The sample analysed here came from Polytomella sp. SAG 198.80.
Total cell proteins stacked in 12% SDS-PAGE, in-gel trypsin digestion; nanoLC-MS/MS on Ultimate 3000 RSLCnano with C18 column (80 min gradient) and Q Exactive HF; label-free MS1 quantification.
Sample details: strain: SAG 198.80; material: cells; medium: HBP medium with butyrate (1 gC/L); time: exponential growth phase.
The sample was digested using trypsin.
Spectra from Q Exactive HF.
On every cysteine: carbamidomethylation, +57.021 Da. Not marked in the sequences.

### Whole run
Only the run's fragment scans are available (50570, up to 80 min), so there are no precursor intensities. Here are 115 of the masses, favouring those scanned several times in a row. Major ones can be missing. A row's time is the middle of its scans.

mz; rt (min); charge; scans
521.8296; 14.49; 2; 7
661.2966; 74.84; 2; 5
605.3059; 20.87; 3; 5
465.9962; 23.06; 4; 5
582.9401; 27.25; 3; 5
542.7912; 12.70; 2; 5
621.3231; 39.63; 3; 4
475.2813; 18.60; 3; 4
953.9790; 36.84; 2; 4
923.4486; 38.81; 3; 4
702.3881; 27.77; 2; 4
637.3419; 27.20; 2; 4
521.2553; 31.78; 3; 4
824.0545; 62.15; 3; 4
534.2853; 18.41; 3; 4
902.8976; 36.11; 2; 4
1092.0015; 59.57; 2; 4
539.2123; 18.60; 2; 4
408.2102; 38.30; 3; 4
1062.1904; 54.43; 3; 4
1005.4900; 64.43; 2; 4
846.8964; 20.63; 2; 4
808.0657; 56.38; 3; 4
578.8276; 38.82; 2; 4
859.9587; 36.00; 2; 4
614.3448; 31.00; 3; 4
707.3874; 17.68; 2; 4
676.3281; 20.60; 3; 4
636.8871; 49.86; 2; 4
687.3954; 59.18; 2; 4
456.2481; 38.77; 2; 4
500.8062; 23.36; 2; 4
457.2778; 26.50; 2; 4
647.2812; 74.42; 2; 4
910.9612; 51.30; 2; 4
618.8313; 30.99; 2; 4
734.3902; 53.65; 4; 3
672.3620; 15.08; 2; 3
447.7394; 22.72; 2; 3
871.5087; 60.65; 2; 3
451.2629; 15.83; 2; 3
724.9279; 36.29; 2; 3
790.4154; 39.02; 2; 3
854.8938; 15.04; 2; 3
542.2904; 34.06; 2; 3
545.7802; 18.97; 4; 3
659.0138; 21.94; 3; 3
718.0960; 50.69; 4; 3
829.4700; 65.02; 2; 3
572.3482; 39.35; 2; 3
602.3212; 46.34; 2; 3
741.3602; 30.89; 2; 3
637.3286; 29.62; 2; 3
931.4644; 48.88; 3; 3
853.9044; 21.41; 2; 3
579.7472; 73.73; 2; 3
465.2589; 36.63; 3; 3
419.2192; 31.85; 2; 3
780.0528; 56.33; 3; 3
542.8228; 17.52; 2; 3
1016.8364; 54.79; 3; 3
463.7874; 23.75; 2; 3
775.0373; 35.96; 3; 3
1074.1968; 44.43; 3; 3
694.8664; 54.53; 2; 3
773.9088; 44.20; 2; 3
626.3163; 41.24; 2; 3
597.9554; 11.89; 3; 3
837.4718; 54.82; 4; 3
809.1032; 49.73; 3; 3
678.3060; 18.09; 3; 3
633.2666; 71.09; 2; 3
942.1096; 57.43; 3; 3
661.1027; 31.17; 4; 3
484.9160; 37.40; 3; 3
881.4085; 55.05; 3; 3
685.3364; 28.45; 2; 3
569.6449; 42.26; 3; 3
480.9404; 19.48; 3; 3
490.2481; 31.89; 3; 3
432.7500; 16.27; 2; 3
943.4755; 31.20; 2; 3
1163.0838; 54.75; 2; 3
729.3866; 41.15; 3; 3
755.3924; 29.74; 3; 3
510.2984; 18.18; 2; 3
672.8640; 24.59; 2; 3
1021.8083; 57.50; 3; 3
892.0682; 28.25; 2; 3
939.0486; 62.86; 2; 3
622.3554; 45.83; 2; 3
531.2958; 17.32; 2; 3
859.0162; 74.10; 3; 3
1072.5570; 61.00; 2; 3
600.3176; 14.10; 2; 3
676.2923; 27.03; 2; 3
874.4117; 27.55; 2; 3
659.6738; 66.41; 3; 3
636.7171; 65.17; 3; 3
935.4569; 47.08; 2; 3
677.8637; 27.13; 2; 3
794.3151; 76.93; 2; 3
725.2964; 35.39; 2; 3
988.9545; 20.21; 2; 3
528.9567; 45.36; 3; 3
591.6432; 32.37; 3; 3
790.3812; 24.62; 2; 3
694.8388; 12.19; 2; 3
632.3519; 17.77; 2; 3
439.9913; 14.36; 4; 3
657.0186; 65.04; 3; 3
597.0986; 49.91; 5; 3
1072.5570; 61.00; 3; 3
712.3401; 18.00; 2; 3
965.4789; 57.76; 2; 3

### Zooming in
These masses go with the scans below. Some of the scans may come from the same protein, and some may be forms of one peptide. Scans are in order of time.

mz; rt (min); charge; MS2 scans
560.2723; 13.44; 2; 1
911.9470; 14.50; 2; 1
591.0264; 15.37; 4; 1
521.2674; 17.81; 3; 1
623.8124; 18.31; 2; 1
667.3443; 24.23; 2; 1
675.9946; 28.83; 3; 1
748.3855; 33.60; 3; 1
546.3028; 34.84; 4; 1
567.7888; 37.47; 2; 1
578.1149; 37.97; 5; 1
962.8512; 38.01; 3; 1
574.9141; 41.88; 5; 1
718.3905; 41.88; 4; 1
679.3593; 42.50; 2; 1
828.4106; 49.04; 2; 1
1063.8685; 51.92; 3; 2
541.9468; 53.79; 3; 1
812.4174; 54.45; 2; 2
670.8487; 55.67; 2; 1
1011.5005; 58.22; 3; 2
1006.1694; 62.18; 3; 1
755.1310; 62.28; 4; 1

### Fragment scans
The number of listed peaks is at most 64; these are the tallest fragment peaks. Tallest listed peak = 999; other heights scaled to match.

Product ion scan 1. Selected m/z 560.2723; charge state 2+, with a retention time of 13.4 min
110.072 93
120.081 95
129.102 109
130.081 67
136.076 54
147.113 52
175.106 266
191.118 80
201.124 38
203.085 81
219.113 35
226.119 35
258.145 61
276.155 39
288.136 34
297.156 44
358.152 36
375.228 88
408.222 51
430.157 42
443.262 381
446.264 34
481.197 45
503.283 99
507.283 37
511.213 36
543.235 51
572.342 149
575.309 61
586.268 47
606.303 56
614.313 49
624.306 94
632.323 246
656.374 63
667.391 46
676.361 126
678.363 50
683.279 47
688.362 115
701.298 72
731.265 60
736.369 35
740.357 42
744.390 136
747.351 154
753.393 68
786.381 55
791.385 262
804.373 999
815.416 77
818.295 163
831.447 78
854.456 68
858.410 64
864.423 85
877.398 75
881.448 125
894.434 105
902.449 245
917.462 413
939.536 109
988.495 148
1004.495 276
Ion assignments:
ion	m/z
y1-H2O	129.102
y1	147.113
b2	203.085
y2-H2O	258.145
y2	276.155
y3	375.228
y4	446.264
y5	503.283
y6-H2O	614.313
y6	632.323
y7	747.351
y8	804.373
y9	917.462
y10	988.495
Sequences that fit: {"MAIGDEGAVEK": "secure, 99%"}
From: Heat shock protein 90 (PPAR00522_LOCUS21961, A0A7S0YTP6, Polytomella parva)

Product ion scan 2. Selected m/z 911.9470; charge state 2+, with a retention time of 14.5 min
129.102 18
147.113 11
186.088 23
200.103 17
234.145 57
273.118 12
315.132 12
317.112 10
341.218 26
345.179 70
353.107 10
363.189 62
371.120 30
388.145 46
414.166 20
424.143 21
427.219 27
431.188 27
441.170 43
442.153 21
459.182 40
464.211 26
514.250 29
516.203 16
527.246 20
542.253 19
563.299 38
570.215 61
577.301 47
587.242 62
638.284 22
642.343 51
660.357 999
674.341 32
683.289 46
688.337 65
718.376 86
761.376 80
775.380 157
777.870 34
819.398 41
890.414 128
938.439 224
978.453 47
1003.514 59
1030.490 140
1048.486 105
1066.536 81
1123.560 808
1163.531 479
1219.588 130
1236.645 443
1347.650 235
Ion assignments:
ion	m/z
y1-H2O	129.102
y1	147.113
b2	186.088
int AQ	200.103
y2	234.145
b3	273.118
int DAQ	315.132
y3-H2O	345.179
y3	363.189
b4-NH3	371.120
b4	388.145
int PSIE	427.219
a5	431.188
b5-H2O	441.170
b5-NH3	442.153
b5	459.182
int GKYD	464.211
int PSIES	514.250
y5	563.299
b6-NH3	570.215
b6	587.242
y6-H2O	642.343
y6	660.357
y12-NH3++	674.341
b7-NH3	683.289
y13++	718.376
y7	775.380
y15++	819.398
y8	938.439
b10-H2O	1030.490
b10	1048.486
y9	1066.536
y10	1123.560
b11	1163.531
y11	1236.645
Sequences that fit: {"ANSDAQLGKYDPSIESK": "secure, 99%"}
From: a variant or close relative of Fructose-bisphosphate aldolase (PPAR00522_LOCUS4779, A0A7S0USX9, Polytomella parva)

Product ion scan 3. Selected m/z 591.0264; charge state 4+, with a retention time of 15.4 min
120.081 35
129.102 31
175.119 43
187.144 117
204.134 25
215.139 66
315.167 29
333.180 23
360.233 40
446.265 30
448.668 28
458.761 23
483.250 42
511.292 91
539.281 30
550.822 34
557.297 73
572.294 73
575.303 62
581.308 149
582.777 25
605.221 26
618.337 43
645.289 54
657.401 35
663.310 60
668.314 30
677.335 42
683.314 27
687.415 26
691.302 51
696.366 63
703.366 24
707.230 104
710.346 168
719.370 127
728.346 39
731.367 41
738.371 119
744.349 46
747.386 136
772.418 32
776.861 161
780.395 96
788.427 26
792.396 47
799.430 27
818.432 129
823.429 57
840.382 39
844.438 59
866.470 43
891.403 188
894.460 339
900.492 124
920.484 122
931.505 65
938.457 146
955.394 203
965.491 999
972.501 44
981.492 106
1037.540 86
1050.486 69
Ion assignments:
ion	m/z
y1	175.119
y5	581.308
b7	645.289
y6	710.346
b8	744.349
y7	823.429
b20++	1050.486
Sequences that fit: {"AGGEKDSVTKDDM[Oxidation]TSLEGYVSR": "probable, 90%"}
From: Heat shock protein 90 (PPAR00522_LOCUS21961, A0A7S0YTP6, Polytomella parva)

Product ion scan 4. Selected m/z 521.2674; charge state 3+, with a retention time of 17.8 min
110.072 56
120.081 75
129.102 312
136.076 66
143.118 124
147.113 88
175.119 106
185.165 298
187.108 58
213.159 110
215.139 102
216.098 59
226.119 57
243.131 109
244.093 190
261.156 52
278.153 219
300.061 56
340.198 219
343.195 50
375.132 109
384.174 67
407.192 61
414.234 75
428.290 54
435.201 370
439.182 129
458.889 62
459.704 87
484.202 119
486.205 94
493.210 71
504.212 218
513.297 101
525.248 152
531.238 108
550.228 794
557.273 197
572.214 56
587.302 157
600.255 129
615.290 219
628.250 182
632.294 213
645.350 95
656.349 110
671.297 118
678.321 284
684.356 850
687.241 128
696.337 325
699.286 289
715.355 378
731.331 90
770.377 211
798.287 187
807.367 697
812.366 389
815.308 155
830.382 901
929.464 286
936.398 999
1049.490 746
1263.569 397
Ion assignments:
ion	m/z
a2	143.118
y1	175.119
int KDV	343.195
b4	414.234
y3	435.201
y7-H2O++	459.704
int EKDM	504.212
b5	513.297
y8++	525.248
y4	550.228
y10++	632.294
y5	678.321
y11++	696.337
y6	807.367
y7	936.398
y8	1049.490
y10	1263.569
Sequences that fit: {"GLKDVLEEKDMER": "secure, 99%"}
From: Heat shock protein 90 (PPAR00522_LOCUS21961, A0A7S0YTP6, Polytomella parva)

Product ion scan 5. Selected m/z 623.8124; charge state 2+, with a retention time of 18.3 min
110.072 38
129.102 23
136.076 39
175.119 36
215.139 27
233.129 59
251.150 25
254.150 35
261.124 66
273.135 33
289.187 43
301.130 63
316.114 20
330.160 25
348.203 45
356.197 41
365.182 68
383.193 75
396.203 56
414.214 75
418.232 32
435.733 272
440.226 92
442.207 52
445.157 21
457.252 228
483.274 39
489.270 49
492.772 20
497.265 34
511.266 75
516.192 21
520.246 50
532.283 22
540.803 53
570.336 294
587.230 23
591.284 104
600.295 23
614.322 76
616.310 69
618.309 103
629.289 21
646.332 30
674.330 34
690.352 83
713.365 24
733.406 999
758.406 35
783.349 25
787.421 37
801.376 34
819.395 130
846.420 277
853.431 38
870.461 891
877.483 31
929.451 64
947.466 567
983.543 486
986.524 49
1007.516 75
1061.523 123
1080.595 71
Ion assignments:
ion	m/z
y1-H2O	129.102
y3	289.187
b4-H2O	383.193
y4	418.232
y5	489.270
y6-H2O	600.295
y6	618.309
y8	846.420
y9-H2O	929.451
y9	947.466
Sequences that fit: {"EGITLDEAEAAK": "secure, 99%"}
From: Heat shock protein 90 (PPAR00522_LOCUS21961, A0A7S0YTP6, Polytomella parva)

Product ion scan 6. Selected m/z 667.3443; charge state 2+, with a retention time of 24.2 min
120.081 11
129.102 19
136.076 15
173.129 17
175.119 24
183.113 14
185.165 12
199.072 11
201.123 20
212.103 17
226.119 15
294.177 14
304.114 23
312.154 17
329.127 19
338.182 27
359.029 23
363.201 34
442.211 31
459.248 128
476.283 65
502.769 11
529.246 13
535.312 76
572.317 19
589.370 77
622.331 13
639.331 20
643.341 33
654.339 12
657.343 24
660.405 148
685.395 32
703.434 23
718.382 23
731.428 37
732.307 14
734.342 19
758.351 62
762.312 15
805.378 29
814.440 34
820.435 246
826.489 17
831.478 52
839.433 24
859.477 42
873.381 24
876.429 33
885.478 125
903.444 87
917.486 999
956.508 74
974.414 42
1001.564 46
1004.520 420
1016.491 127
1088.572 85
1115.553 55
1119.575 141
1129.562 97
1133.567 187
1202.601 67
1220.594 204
Ion assignments:
ion	m/z
a2	173.129
y1	175.119
b2-H2O	183.113
b2	201.123
int SES	304.114
b3-H2O	312.154
int PCA	329.127
y3	363.201
int PCAL	442.211
y8++	459.248
y4	476.283
y9++	502.769
y5	589.370
y6	660.405
y7	820.435
y8	917.486
y9	1004.520
y10-H2O	1115.553
y10	1133.567
y11	1220.594
Sequences that fit: {"LSESPCALITSR": "secure, 99%"}
From: Heat shock protein 90 (PPAR00522_LOCUS21961, A0A7S0YTP6, Polytomella parva)
Probable second peptide in the scan: VIYAAELTAQPR, 2+, precursor 666.37. Ions: y5 572.317, y7 814.440, y8 885.478, y10 1119.575

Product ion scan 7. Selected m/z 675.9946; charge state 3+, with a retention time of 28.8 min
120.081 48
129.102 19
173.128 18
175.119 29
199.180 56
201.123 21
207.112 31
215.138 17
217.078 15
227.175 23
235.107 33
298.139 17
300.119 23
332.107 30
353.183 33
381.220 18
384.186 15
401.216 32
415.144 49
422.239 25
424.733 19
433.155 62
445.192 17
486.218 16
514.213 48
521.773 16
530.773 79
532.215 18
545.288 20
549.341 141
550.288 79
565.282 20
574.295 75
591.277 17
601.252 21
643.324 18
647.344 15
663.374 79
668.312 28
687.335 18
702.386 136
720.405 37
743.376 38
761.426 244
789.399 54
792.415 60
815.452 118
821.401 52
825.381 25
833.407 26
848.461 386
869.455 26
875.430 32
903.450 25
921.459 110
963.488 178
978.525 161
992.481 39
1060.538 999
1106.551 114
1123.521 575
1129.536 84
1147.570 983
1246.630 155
Ion assignments:
ion	m/z
immonium F	120.081
int SI-CO	173.128
y1	175.119
int SI	201.123
a2	207.112
b2	235.107
int SPD	300.119
int SED	332.107
y6++	381.220
int DSPD	415.144
y7++	424.733
int SEDT	433.155
int ISED	445.192
y9-H2O++	521.773
y9++	530.773
y4	549.341
y10-H2O++	565.282
y10++	574.295
y5-NH3	647.344
y6	761.426
y7	848.461
y8	963.488
y9	1060.538
y10	1147.570
y11	1246.630
Sequences that fit: {"FSISEDTVSPDSPDFVKR": "secure, 99%"}
From: Heat shock protein 90 (PPAR00522_LOCUS21961, A0A7S0YTP6, Polytomella parva)

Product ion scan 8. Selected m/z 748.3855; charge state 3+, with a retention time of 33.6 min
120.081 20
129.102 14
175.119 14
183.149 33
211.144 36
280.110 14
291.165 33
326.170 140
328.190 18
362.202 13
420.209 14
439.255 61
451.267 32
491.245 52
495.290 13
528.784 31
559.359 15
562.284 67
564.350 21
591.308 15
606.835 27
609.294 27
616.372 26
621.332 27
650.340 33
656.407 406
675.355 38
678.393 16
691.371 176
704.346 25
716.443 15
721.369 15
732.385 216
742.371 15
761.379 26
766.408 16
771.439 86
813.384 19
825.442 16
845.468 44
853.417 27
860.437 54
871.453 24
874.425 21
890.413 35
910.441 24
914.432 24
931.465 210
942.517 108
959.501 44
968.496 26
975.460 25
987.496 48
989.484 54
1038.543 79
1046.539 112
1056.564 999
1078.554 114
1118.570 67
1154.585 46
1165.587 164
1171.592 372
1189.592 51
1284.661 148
Ion assignments:
ion	m/z
immonium F	120.081
y1	175.119
b4	451.267
y5	559.359
b5	564.350
y6	656.407
precursor-H2O+++	742.371
y7	771.439
y8-NH3	914.432
y8	931.465
y9	1078.554
y10	1165.587
Sequences that fit: {"ISLHLKEDAASFCDPALISR": "probable, 90%"}
From: Heat shock protein 90 (PPAR00522_LOCUS21961, A0A7S0YTP6, Polytomella parva)
Probable second peptide in the scan: IPLDPNLGLAAESGK, 2+, precursor 747.91. Ions: b2 211.144, y3 291.165, y4 420.209, b4 439.255, y5 491.245, y6 562.284, y8 732.385, y11 1056.564, y12 1171.592

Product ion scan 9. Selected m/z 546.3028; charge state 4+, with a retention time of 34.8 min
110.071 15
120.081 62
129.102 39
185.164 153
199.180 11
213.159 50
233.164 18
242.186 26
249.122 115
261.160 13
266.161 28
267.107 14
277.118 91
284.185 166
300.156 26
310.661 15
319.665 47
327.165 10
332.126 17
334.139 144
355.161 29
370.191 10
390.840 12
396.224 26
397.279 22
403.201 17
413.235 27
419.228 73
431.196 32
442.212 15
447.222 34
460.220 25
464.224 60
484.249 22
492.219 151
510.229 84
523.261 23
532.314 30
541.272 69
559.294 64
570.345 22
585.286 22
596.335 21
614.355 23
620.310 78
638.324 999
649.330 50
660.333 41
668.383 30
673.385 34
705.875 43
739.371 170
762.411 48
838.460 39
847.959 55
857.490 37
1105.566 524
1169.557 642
Ion assignments:
ion	m/z
immonium H	110.071
immonium F	120.081
y1-H2O	129.102
a2	185.164
b2	213.159
int IF-CO	233.164
int LK	242.186
int FE-CO	249.122
int IF	261.160
y2-H2O	266.161
int EH	267.107
int FE	277.118
int EGI	300.156
y6-H2O++	310.661
y6++	319.665
int TPGA	327.165
int PSM[Oxidation]	332.126
int FEG	334.139
int PGAE	355.161
y7++	370.191
int GILL	397.279
int EGIL	413.235
int PSM[Oxidation]V	431.196
int IFEG	447.222
int KPSM[Oxidation]	460.220
y4	484.249
int PGAEH	492.219
y5-H2O	523.261
y5	541.272
y11++	585.286
y6-H2O	620.310
y6	638.324
y12++	649.330
y13++	705.875
y7	739.371
y14++	762.411
y16-H2O++	838.460
y11-CH4SO	1105.566
y11	1169.557
Sequences that fit: {"VIFEGILLKPSM[Oxidation]VTPGAEHK": "probable, 90%"}
From: a variant or close relative of Fructose-bisphosphate aldolase (PPAR00522_LOCUS4779, A0A7S0USX9, Polytomella parva)

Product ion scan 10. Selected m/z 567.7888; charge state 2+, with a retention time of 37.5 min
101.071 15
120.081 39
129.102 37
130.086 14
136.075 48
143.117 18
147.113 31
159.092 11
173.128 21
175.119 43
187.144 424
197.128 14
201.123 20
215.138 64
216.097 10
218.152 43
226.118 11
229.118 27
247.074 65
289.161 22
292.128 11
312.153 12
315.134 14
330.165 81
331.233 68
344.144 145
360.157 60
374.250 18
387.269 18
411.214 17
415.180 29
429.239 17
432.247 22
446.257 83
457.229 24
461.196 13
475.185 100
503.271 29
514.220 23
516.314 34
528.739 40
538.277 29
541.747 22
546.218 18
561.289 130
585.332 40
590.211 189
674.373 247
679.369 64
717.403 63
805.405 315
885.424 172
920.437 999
Ion assignments:
ion	m/z
y1-H2O	129.102
y1-NH3	130.086
y1	147.113
a2	187.144
b2-H2O	197.128
y2-NH3	201.123
b2	215.138
y2	218.152
int LD	229.118
int DM	247.074
b3-H2O	312.153
b3	330.165
y3	331.233
int LDD	344.144
int LDM	360.157
int DDLA	415.180
y4-NH3	429.239
y4	446.257
int LDDL	457.229
int DMLD	475.185
y5	561.289
y6	674.373
y7	805.405
y8	920.437
Sequences that fit: {"TLDMLDDLAK": "secure, 99%"}
From: Heat shock protein 90 (PPAR00522_LOCUS21961, A0A7S0YTP6, Polytomella parva)

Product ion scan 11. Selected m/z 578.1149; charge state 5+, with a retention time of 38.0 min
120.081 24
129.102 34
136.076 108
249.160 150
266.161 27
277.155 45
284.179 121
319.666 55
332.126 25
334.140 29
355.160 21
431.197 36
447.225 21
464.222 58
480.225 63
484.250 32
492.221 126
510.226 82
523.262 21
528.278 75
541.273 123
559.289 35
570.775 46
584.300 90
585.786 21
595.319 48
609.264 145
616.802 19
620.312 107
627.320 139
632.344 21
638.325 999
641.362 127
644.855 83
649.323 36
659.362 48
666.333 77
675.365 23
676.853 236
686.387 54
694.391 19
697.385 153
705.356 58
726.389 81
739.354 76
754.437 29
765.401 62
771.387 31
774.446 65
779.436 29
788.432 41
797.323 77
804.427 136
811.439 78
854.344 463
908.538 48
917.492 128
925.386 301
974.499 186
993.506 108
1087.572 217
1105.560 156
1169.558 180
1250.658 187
Compared with scan 9, this peptide measures about 704.36 Da heavier. Recurring here: that scan's y4, y5, y6, y6++, y11 and y12++.
Ion assignments:
ion	m/z
immonium F	120.081
y1-H2O	129.102
immonium Y	136.076
a2	249.160
y2-H2O	266.161
b2	277.155
y6++	319.666
int PSM[Oxidation]	332.126
int FEG	334.140
int PGAE	355.160
int PSM[Oxidation]V	431.197
int IFEG	447.225
y4	484.250
int PGAEH	492.221
y5-H2O	523.262
y5	541.273
y6-H2O	620.312
y6	638.325
y12++	649.323
b6	705.356
b7	804.427
y11-CH4SO	1105.560
y11	1169.558
b11	1250.658
Sequences that fit: {"YLADNKVIFEGILLKPSM[Oxidation]VTPGAEHK": "probable, 90%"}
From: a variant or close relative of Fructose-bisphosphate aldolase (PPAR00522_LOCUS4779, A0A7S0USX9, Polytomella parva)

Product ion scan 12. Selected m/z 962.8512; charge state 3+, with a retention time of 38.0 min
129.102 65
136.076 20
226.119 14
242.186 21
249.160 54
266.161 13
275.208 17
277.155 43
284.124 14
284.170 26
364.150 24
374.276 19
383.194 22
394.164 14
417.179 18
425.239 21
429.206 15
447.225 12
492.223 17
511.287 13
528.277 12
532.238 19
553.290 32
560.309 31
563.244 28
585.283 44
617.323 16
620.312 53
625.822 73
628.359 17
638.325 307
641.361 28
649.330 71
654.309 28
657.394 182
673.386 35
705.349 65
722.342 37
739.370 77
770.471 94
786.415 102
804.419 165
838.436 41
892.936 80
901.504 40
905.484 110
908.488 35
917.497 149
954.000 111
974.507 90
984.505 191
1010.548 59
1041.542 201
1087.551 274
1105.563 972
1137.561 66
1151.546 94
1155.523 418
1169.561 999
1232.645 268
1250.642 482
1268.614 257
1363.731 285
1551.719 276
Same neutral mass as scan 11, in a different charge state and at about the same time. Recurring here: scan 11's b2, b6, b7, b11, y6, y11 and y12++.
Ion assignments:
ion	m/z
y1-H2O	129.102
immonium Y	136.076
int PGA	226.119
int LK	242.186
a2	249.160
y2-H2O	266.161
b2	277.155
y2	284.170
int ADNK	429.206
int IFEG	447.225
int PSM[Oxidation]VT	532.238
y11++	585.283
y6-H2O	620.312
b11++	625.822
y6	638.325
y12++	649.330
b6	705.349
y7-NH3	722.342
y7	739.370
b7-H2O	786.415
b7	804.419
y8	838.436
b8	917.497
y11-CH4SO	1105.563
y11-H2O	1151.546
y11	1169.561
b11-H2O	1232.645
b11	1250.642
b12	1363.731
Sequences that fit: {"YLADNKVIFEGILLKPSM[Oxidation]VTPGAEHK": "probable, 90%"}
From: a variant or close relative of Fructose-bisphosphate aldolase (PPAR00522_LOCUS4779, A0A7S0USX9, Polytomella parva)

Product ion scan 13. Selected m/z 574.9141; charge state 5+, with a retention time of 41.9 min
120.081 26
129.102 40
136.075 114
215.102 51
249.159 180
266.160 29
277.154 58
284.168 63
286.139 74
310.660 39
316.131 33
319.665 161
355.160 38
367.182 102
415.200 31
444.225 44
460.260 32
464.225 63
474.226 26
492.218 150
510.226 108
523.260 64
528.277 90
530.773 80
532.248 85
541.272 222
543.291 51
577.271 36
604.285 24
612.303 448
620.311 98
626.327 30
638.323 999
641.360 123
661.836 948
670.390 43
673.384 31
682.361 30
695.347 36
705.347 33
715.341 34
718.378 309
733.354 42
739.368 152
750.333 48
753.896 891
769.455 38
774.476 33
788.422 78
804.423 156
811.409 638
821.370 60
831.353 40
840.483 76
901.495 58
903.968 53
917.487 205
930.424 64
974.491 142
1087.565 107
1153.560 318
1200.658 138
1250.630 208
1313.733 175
Against scan 12, the neutral mass is about 16.00 Da lighter. Shared peaks include that scan's b2, b6, b7, b11, y2, y6 and y7. Moved by the same mass: that scan's y11 to 1153.560.
Ion assignments:
ion	m/z
immonium F	120.081
y1-H2O	129.102
immonium Y	136.075
a2	249.159
y2-H2O	266.160
b2	277.154
y2	284.168
y6-H2O++	310.660
int PSM	316.131
y6++	319.665
int PGAE	355.160
int PSMV	415.200
int KPSM	444.225
int PGAEH	492.218
y5-H2O	523.260
y5	541.272
y6-H2O	620.311
y6	638.323
b12++	682.361
b6	705.347
y7	739.368
b7	804.423
y11	1153.560
b11	1250.630
Sequences that fit: {"YLADNKVIFEGILLKPSMVTPGAEHK": "probable, 90%"}
From: a variant or close relative of Fructose-bisphosphate aldolase (PPAR00522_LOCUS4779, A0A7S0USX9, Polytomella parva)

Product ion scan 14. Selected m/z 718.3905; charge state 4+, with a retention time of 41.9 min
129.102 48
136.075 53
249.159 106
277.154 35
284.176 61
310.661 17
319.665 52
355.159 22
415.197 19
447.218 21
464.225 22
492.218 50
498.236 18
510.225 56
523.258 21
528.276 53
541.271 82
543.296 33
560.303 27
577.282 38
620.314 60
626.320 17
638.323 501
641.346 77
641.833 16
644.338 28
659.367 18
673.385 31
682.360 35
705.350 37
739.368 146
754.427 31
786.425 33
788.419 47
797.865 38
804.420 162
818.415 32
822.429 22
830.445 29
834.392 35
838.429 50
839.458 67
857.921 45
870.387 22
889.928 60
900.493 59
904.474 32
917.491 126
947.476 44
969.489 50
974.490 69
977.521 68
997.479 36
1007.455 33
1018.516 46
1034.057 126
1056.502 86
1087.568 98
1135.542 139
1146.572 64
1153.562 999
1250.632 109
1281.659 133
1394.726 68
Same neutral mass as scan 13, at another charge and at about the same time. The peaks in common include that scan's b11, b12++, y2, y5, y6, y6++, y7 and y11.
Ion assignments:
ion	m/z
y1-H2O	129.102
immonium Y	136.075
a2	249.159
b2	277.154
y2	284.176
y6-H2O++	310.661
y6++	319.665
int PGAE	355.159
int PSMV	415.197
int IFEG	447.218
int PGAEH	492.218
y5-H2O	523.258
y5	541.271
y11++	577.282
y6-H2O	620.314
y6	638.323
y12++	641.346
b12++	682.360
b6	705.350
y7	739.368
y14++	754.427
b7-H2O	786.425
b7	804.420
y16-H2O++	830.445
y8	838.429
y16++	839.458
b8-NH3	900.493
b8	917.491
y9	969.489
y18++	977.521
y19++	1034.057
y10	1056.502
y11-H2O	1135.542
y11	1153.562
b11	1250.632
y12	1281.659
y13	1394.726
Sequences that fit: {"YLADNKVIFEGILLKPSMVTPGAEHK": "secure, 99%"}
From: a variant or close relative of Fructose-bisphosphate aldolase (PPAR00522_LOCUS4779, A0A7S0USX9, Polytomella parva)

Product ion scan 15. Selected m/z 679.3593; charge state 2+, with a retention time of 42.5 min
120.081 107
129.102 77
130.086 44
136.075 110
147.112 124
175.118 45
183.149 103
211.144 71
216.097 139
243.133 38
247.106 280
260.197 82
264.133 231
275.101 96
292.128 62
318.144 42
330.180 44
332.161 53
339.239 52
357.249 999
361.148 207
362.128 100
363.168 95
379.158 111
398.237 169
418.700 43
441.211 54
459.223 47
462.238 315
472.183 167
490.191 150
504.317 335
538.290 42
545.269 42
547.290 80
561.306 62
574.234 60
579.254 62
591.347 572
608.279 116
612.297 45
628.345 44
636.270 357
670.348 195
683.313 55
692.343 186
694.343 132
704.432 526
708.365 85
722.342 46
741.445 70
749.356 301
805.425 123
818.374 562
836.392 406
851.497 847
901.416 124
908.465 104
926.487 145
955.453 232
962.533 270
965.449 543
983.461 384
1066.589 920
Ion assignments:
ion	m/z
immonium F	120.081
y1-H2O	129.102
y1-NH3	130.086
immonium Y	136.075
y1	147.112
int PI-CO	183.149
int PI	211.144
int SQ	216.097
y2	260.197
a2	264.133
b2-NH3	275.101
b2	292.128
int SFP	332.161
y3-H2O	339.239
y3	357.249
b3-H2O	361.148
int SQF	363.168
b3	379.158
b4-NH3	490.191
y4	504.317
y5	591.347
b5-H2O	636.270
precursor-H2O++	670.348
y6	704.432
b6-H2O	749.356
b7-H2O	836.392
y7	851.497
y8-NH3	962.533
b8-H2O	983.461
y9	1066.589
Sequences that fit: {"QYSQFISFPIK": "secure, 99%"}
From: Heat shock protein 90 (PPAR00522_LOCUS21961, A0A7S0YTP6, Polytomella parva)

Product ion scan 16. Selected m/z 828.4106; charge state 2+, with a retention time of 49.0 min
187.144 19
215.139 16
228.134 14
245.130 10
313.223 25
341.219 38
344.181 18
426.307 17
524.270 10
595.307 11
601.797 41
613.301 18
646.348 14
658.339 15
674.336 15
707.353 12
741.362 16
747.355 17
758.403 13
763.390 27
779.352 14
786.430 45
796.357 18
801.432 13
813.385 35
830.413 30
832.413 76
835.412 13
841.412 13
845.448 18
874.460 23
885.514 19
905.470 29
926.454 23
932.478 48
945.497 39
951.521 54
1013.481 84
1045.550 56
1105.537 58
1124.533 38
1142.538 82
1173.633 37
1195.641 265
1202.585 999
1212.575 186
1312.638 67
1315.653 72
Ion assignments:
ion	m/z
a2	187.144
b2	215.139
b3	344.181
y4	524.270
y5	595.307
y6-NH3	796.357
y6	813.385
y7	926.454
y8	1013.481
y9-H2O	1124.533
y9	1142.538
y11	1312.638
Sequences that fit: {"TLEVAESIW[Dioxidation]AETFK": "uncertain, 40%"}
From: a variant or close relative of Fructose-bisphosphate aldolase (PPAR00522_LOCUS4779, A0A7S0USX9, Polytomella parva), if the peptide is right

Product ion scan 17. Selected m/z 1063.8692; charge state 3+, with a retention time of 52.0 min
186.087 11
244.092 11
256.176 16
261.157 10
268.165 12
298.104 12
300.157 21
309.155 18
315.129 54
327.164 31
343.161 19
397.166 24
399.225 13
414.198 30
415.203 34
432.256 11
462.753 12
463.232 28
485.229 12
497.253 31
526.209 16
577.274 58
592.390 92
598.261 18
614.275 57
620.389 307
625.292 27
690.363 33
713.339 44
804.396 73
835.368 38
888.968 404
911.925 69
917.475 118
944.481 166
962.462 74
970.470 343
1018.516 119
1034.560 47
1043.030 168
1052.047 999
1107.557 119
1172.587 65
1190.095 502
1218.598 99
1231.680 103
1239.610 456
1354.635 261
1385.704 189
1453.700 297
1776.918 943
Ion assignments:
ion	m/z
b2	256.176
y2	261.157
y4	463.232
y5	577.274
a6	592.390
b6	620.389
y6	690.363
y7	804.396
y8	917.475
y9	1018.516
y11	1218.598
Sequences that fit: {"RVPPAVPGIM[Oxidation]FLSGGQSEMEATLNLNAMNK at M+1": "favoured, 75%", "RVPPAVP[Oxidation]GIMFLSGGQSEMEATLNLNAMNK at M+1": "outside chance, 5%", "RVPPAVPGIMFLSGGQSEM[Oxidation]EATLNLNAMNK at M+1": "outside chance, 5%"}
The peaks do not settle the modification site.
From: a variant or close relative of Fructose-bisphosphate aldolase (PPAR00522_LOCUS4779, A0A7S0USX9, Polytomella parva)

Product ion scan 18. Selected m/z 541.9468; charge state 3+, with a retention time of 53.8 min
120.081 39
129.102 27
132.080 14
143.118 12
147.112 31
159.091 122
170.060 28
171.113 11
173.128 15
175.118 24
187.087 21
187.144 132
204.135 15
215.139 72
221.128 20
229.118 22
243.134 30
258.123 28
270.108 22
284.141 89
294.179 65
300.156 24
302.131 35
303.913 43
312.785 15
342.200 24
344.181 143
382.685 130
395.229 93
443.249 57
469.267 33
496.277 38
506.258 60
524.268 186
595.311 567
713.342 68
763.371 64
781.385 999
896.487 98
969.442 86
Ion assignments:
ion	m/z
immonium F	120.081
y1-H2O	129.102
int VA-CO	143.118
y1	147.112
immonium W	159.091
int VA	171.113
a2	187.144
b2	215.139
int EV	229.118
int LE	243.134
int WA	258.123
y2	294.179
int EVA	300.156
int LEV	342.200
b3	344.181
y6-NH3++	382.685
y3	395.229
b4	443.249
b5-H2O	496.277
y4-H2O	506.258
y4	524.268
y5	595.311
y6-H2O	763.371
y6	781.385
Sequences that fit: {"TLEVAESIWAETFK": "secure, 99%"}
From: a variant or close relative of Fructose-bisphosphate aldolase (PPAR00522_LOCUS4779, A0A7S0USX9, Polytomella parva)

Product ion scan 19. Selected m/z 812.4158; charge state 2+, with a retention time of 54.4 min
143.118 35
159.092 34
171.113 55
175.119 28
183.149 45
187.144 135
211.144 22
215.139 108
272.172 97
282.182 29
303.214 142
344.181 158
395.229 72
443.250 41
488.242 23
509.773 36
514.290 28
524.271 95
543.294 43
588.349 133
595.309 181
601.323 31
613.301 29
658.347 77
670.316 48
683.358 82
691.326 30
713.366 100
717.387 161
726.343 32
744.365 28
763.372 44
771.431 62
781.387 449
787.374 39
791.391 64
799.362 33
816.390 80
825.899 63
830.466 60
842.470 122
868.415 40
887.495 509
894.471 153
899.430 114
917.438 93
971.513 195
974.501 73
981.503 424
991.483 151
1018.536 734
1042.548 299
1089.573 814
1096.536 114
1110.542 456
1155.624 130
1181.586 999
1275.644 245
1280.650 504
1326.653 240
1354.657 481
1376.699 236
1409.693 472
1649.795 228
Same neutral mass as scan 18, in a different charge state. The peaks in common include scan 18's b2, b3, b4, y3, y4, y5 and y6.
Ion assignments:
ion	m/z
int VA-CO	143.118
immonium W	159.092
int VA	171.113
a2	187.144
b2	215.139
b3	344.181
y3	395.229
b4	443.250
b5	514.290
y4	524.271
y5	595.309
y6-H2O	763.372
y6	781.387
y7	894.471
y8	981.503
y9	1110.542
y10	1181.586
y11	1280.650
y12	1409.693
Sequences that fit: {"TLEVAESIWAETFK": "secure, 99%"}
From: a variant or close relative of Fructose-bisphosphate aldolase (PPAR00522_LOCUS4779, A0A7S0USX9, Polytomella parva)

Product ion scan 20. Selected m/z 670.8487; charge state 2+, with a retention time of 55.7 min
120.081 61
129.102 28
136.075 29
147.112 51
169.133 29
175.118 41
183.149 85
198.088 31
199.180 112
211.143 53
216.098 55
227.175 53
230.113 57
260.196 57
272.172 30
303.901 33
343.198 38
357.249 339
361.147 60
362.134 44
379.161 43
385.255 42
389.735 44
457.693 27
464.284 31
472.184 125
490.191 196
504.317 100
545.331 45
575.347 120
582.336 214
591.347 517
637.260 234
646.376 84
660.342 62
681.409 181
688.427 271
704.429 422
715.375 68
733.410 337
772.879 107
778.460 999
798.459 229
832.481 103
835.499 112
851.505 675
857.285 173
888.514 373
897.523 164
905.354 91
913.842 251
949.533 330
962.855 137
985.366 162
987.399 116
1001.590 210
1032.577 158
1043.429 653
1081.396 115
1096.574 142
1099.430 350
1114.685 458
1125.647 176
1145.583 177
Against scan 15, this peptide measures about 17.02 Da lighter. Recurring here: scan 15's y1, y2, y3, y4, y5, y6 and y7. Moved by the same mass: that scan's b3 to 362.134.
Ion assignments:
ion	m/z
immonium F	120.081
y1-H2O	129.102
immonium Y	136.075
y1	147.112
y2	260.196
y3	357.249
int YSQ-H2O	361.147
b3	362.134
int YSQ	379.161
b4-H2O	472.184
b4	490.191
y4	504.317
y5	591.347
b5	637.260
y6	704.429
y7	851.505
Sequences that fit: {"[Gln->pyro-Glu]-QYSQFISFPIK": "secure, 99%"}
From: Heat shock protein 90 (PPAR00522_LOCUS21961, A0A7S0YTP6, Polytomella parva)

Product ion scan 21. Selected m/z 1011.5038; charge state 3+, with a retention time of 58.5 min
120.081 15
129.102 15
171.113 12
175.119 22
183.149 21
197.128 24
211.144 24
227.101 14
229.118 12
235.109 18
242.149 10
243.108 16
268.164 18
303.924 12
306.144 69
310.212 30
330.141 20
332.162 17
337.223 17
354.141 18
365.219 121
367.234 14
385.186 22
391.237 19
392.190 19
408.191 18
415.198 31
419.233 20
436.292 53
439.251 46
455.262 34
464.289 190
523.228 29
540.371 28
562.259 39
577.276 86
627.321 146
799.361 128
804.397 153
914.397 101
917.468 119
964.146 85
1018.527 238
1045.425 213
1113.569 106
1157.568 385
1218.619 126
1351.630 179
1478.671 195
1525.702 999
Ion assignments:
ion	m/z
immonium F	120.081
y1-H2O	129.102
b2	197.128
int GGQ	243.108
int PAV	268.164
int SGGQ	330.141
a4	337.223
b4	365.219
int VPGI	367.234
y3	392.190
int IM[Oxidation]F	408.191
int PGIM[Oxidation]	415.198
a5	436.292
int LNLN	455.262
b5	464.289
y5	577.276
y7	804.397
y9	1018.527
y11	1218.619
y13	1478.671
Sequences that fit: {"VPPAVPGIM[Oxidation]FLSGGQSEMEATLNLNAMNK": "uncertain, 55%", "VPPAVPGIMFLSGGQSEM[Oxidation]EATLNLNAMNK": "outside chance, 30%"}
The peaks do not settle the modification site.
From: a variant or close relative of Fructose-bisphosphate aldolase (PPAR00522_LOCUS4779, A0A7S0USX9, Polytomella parva)

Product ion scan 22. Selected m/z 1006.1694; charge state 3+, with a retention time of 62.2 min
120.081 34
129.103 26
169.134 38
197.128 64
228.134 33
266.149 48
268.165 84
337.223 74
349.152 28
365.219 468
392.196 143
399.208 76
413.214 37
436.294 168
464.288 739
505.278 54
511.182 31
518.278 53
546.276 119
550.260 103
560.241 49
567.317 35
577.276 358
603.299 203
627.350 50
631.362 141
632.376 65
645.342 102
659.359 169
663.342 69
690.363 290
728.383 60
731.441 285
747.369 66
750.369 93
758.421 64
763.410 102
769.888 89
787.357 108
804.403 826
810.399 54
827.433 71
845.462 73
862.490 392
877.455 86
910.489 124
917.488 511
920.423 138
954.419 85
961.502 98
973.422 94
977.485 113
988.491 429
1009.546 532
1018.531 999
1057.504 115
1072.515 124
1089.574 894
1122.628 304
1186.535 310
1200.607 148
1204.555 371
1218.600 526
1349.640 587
Ion assignments:
ion	m/z
immonium F	120.081
y1-H2O	129.103
a2	169.134
b2	197.128
int LN	228.134
int PPA	266.149
int PAV	268.165
a4	337.223
b4	365.219
y3	392.196
int PGIM	399.208
int NLNA	413.214
a5	436.294
b5	464.288
int PGIMF	546.276
y5-NH3	560.241
y5	577.276
int PGIMFL	659.359
y6	690.363
b8	731.441
y7	804.403
b9	862.490
y8	917.488
b10	1009.546
y9	1018.531
y10	1089.574
b11	1122.628
y11-H2O	1200.607
y11	1218.600
y12	1349.640
Sequences that fit: {"VPPAVPGIMFLSGGQSEMEATLNLNAMNK": "secure, 99%"}
From: a variant or close relative of Fructose-bisphosphate aldolase (PPAR00522_LOCUS4779, A0A7S0USX9, Polytomella parva)

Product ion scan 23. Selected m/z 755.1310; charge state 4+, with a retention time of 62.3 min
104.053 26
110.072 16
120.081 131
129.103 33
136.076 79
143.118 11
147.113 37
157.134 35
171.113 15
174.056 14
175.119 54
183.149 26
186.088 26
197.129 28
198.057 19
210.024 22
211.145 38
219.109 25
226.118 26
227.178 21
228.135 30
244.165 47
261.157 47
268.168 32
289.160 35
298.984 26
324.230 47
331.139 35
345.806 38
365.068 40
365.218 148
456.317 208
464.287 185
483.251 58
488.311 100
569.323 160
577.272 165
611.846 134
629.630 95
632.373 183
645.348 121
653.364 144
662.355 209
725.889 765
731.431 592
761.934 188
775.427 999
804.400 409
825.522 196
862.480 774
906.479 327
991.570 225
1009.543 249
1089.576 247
Ion assignments:
ion	m/z
immonium M	104.053
immonium F	120.081
y1-H2O	129.103
y1	147.113
b2	197.129
y2	261.157
int PAV	268.168
b4	365.218
b5	464.287
y5	577.272
b8	731.431
y7	804.400
b9	862.480
b10	1009.543
y10	1089.576
Sequences that fit: {"VPPAVPGIMFLSGGQSEMEATLNLNAMNK at M+1": "probable, 90%"}
From: a variant or close relative of Fructose-bisphosphate aldolase (PPAR00522_LOCUS4779, A0A7S0USX9, Polytomella parva)

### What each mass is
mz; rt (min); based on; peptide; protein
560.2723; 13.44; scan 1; MAIGDEGAVEK; Heat shock protein 90 (A0A7S0YTP6)
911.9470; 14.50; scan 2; ANSDAQLGKYDPSIESK; a variant or close relative of Fructose-bisphosphate aldolase (A0A7S0USX9)
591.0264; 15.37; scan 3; AGGEKDSVTKDDM[Oxidation]TSLEGYVSR; Heat shock protein 90 (A0A7S0YTP6)
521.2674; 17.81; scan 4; GLKDVLEEKDMER; Heat shock protein 90 (A0A7S0YTP6)
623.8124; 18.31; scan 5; EGITLDEAEAAK; Heat shock protein 90 (A0A7S0YTP6)
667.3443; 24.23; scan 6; LSESPCALITSR; Heat shock protein 90 (A0A7S0YTP6)
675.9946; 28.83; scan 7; FSISEDTVSPDSPDFVKR; Heat shock protein 90 (A0A7S0YTP6)
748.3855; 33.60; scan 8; ISLHLKEDAASFCDPALISR; Heat shock protein 90 (A0A7S0YTP6)
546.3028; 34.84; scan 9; VIFEGILLKPSM[Oxidation]VTPGAEHK; a variant or close relative of Fructose-bisphosphate aldolase (A0A7S0USX9)
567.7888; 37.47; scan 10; TLDMLDDLAK; Heat shock protein 90 (A0A7S0YTP6)
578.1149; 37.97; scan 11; YLADNKVIFEGILLKPSM[Oxidation]VTPGAEHK; a variant or close relative of Fructose-bisphosphate aldolase (A0A7S0USX9)
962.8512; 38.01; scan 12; YLADNKVIFEGILLKPSM[Oxidation]VTPGAEHK; a variant or close relative of Fructose-bisphosphate aldolase (A0A7S0USX9)
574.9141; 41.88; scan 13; YLADNKVIFEGILLKPSMVTPGAEHK; a variant or close relative of Fructose-bisphosphate aldolase (A0A7S0USX9)
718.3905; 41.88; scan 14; YLADNKVIFEGILLKPSMVTPGAEHK; a variant or close relative of Fructose-bisphosphate aldolase (A0A7S0USX9)
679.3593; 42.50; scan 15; QYSQFISFPIK; Heat shock protein 90 (A0A7S0YTP6)
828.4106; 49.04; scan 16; TLEVAESIW[Dioxidation]AETFK (only a guess); a variant or close relative of Fructose-bisphosphate aldolase (A0A7S0USX9), if the peptide is right
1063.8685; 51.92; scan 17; RVPPAVPGIM[Oxidation]FLSGGQSEMEATLNLNAMNK at M+1 (site uncertain); a variant or close relative of Fructose-bisphosphate aldolase (A0A7S0USX9)
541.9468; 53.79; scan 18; TLEVAESIWAETFK; a variant or close relative of Fructose-bisphosphate aldolase (A0A7S0USX9)
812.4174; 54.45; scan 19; TLEVAESIWAETFK; a variant or close relative of Fructose-bisphosphate aldolase (A0A7S0USX9)
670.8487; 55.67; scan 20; [Gln->pyro-Glu]-QYSQFISFPIK; Heat shock protein 90 (A0A7S0YTP6)
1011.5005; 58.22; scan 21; VPPAVPGIM[Oxidation]FLSGGQSEMEATLNLNAMNK (site uncertain); a variant or close relative of Fructose-bisphosphate aldolase (A0A7S0USX9)
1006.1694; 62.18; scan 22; VPPAVPGIMFLSGGQSEMEATLNLNAMNK; a variant or close relative of Fructose-bisphosphate aldolase (A0A7S0USX9)
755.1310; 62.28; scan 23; VPPAVPGIMFLSGGQSEMEATLNLNAMNK at M+1; a variant or close relative of Fructose-bisphosphate aldolase (A0A7S0USX9)

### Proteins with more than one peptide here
- Scans 1, 3, 4, 5, 6, 7, 8, 10, 15 and 20: 9 peptides of Heat shock protein 90 (PPAR00522_LOCUS21961, A0A7S0YTP6, Polytomella parva). These scans cover residues 70-87, 91-110, 114-124, 309-318, 371-392, 456-467, 499-510, 551-563 and 599-609 of its 613 residues.
- Scans 2, 9, 11, 12, 13, 14, 17, 18, 19, 21, 22 and 23: 6 peptides of Fructose-bisphosphate aldolase (PPAR00522_LOCUS4779, A0A7S0USX9, Polytomella parva) or of its close relatives. Scan 16 may belong here too.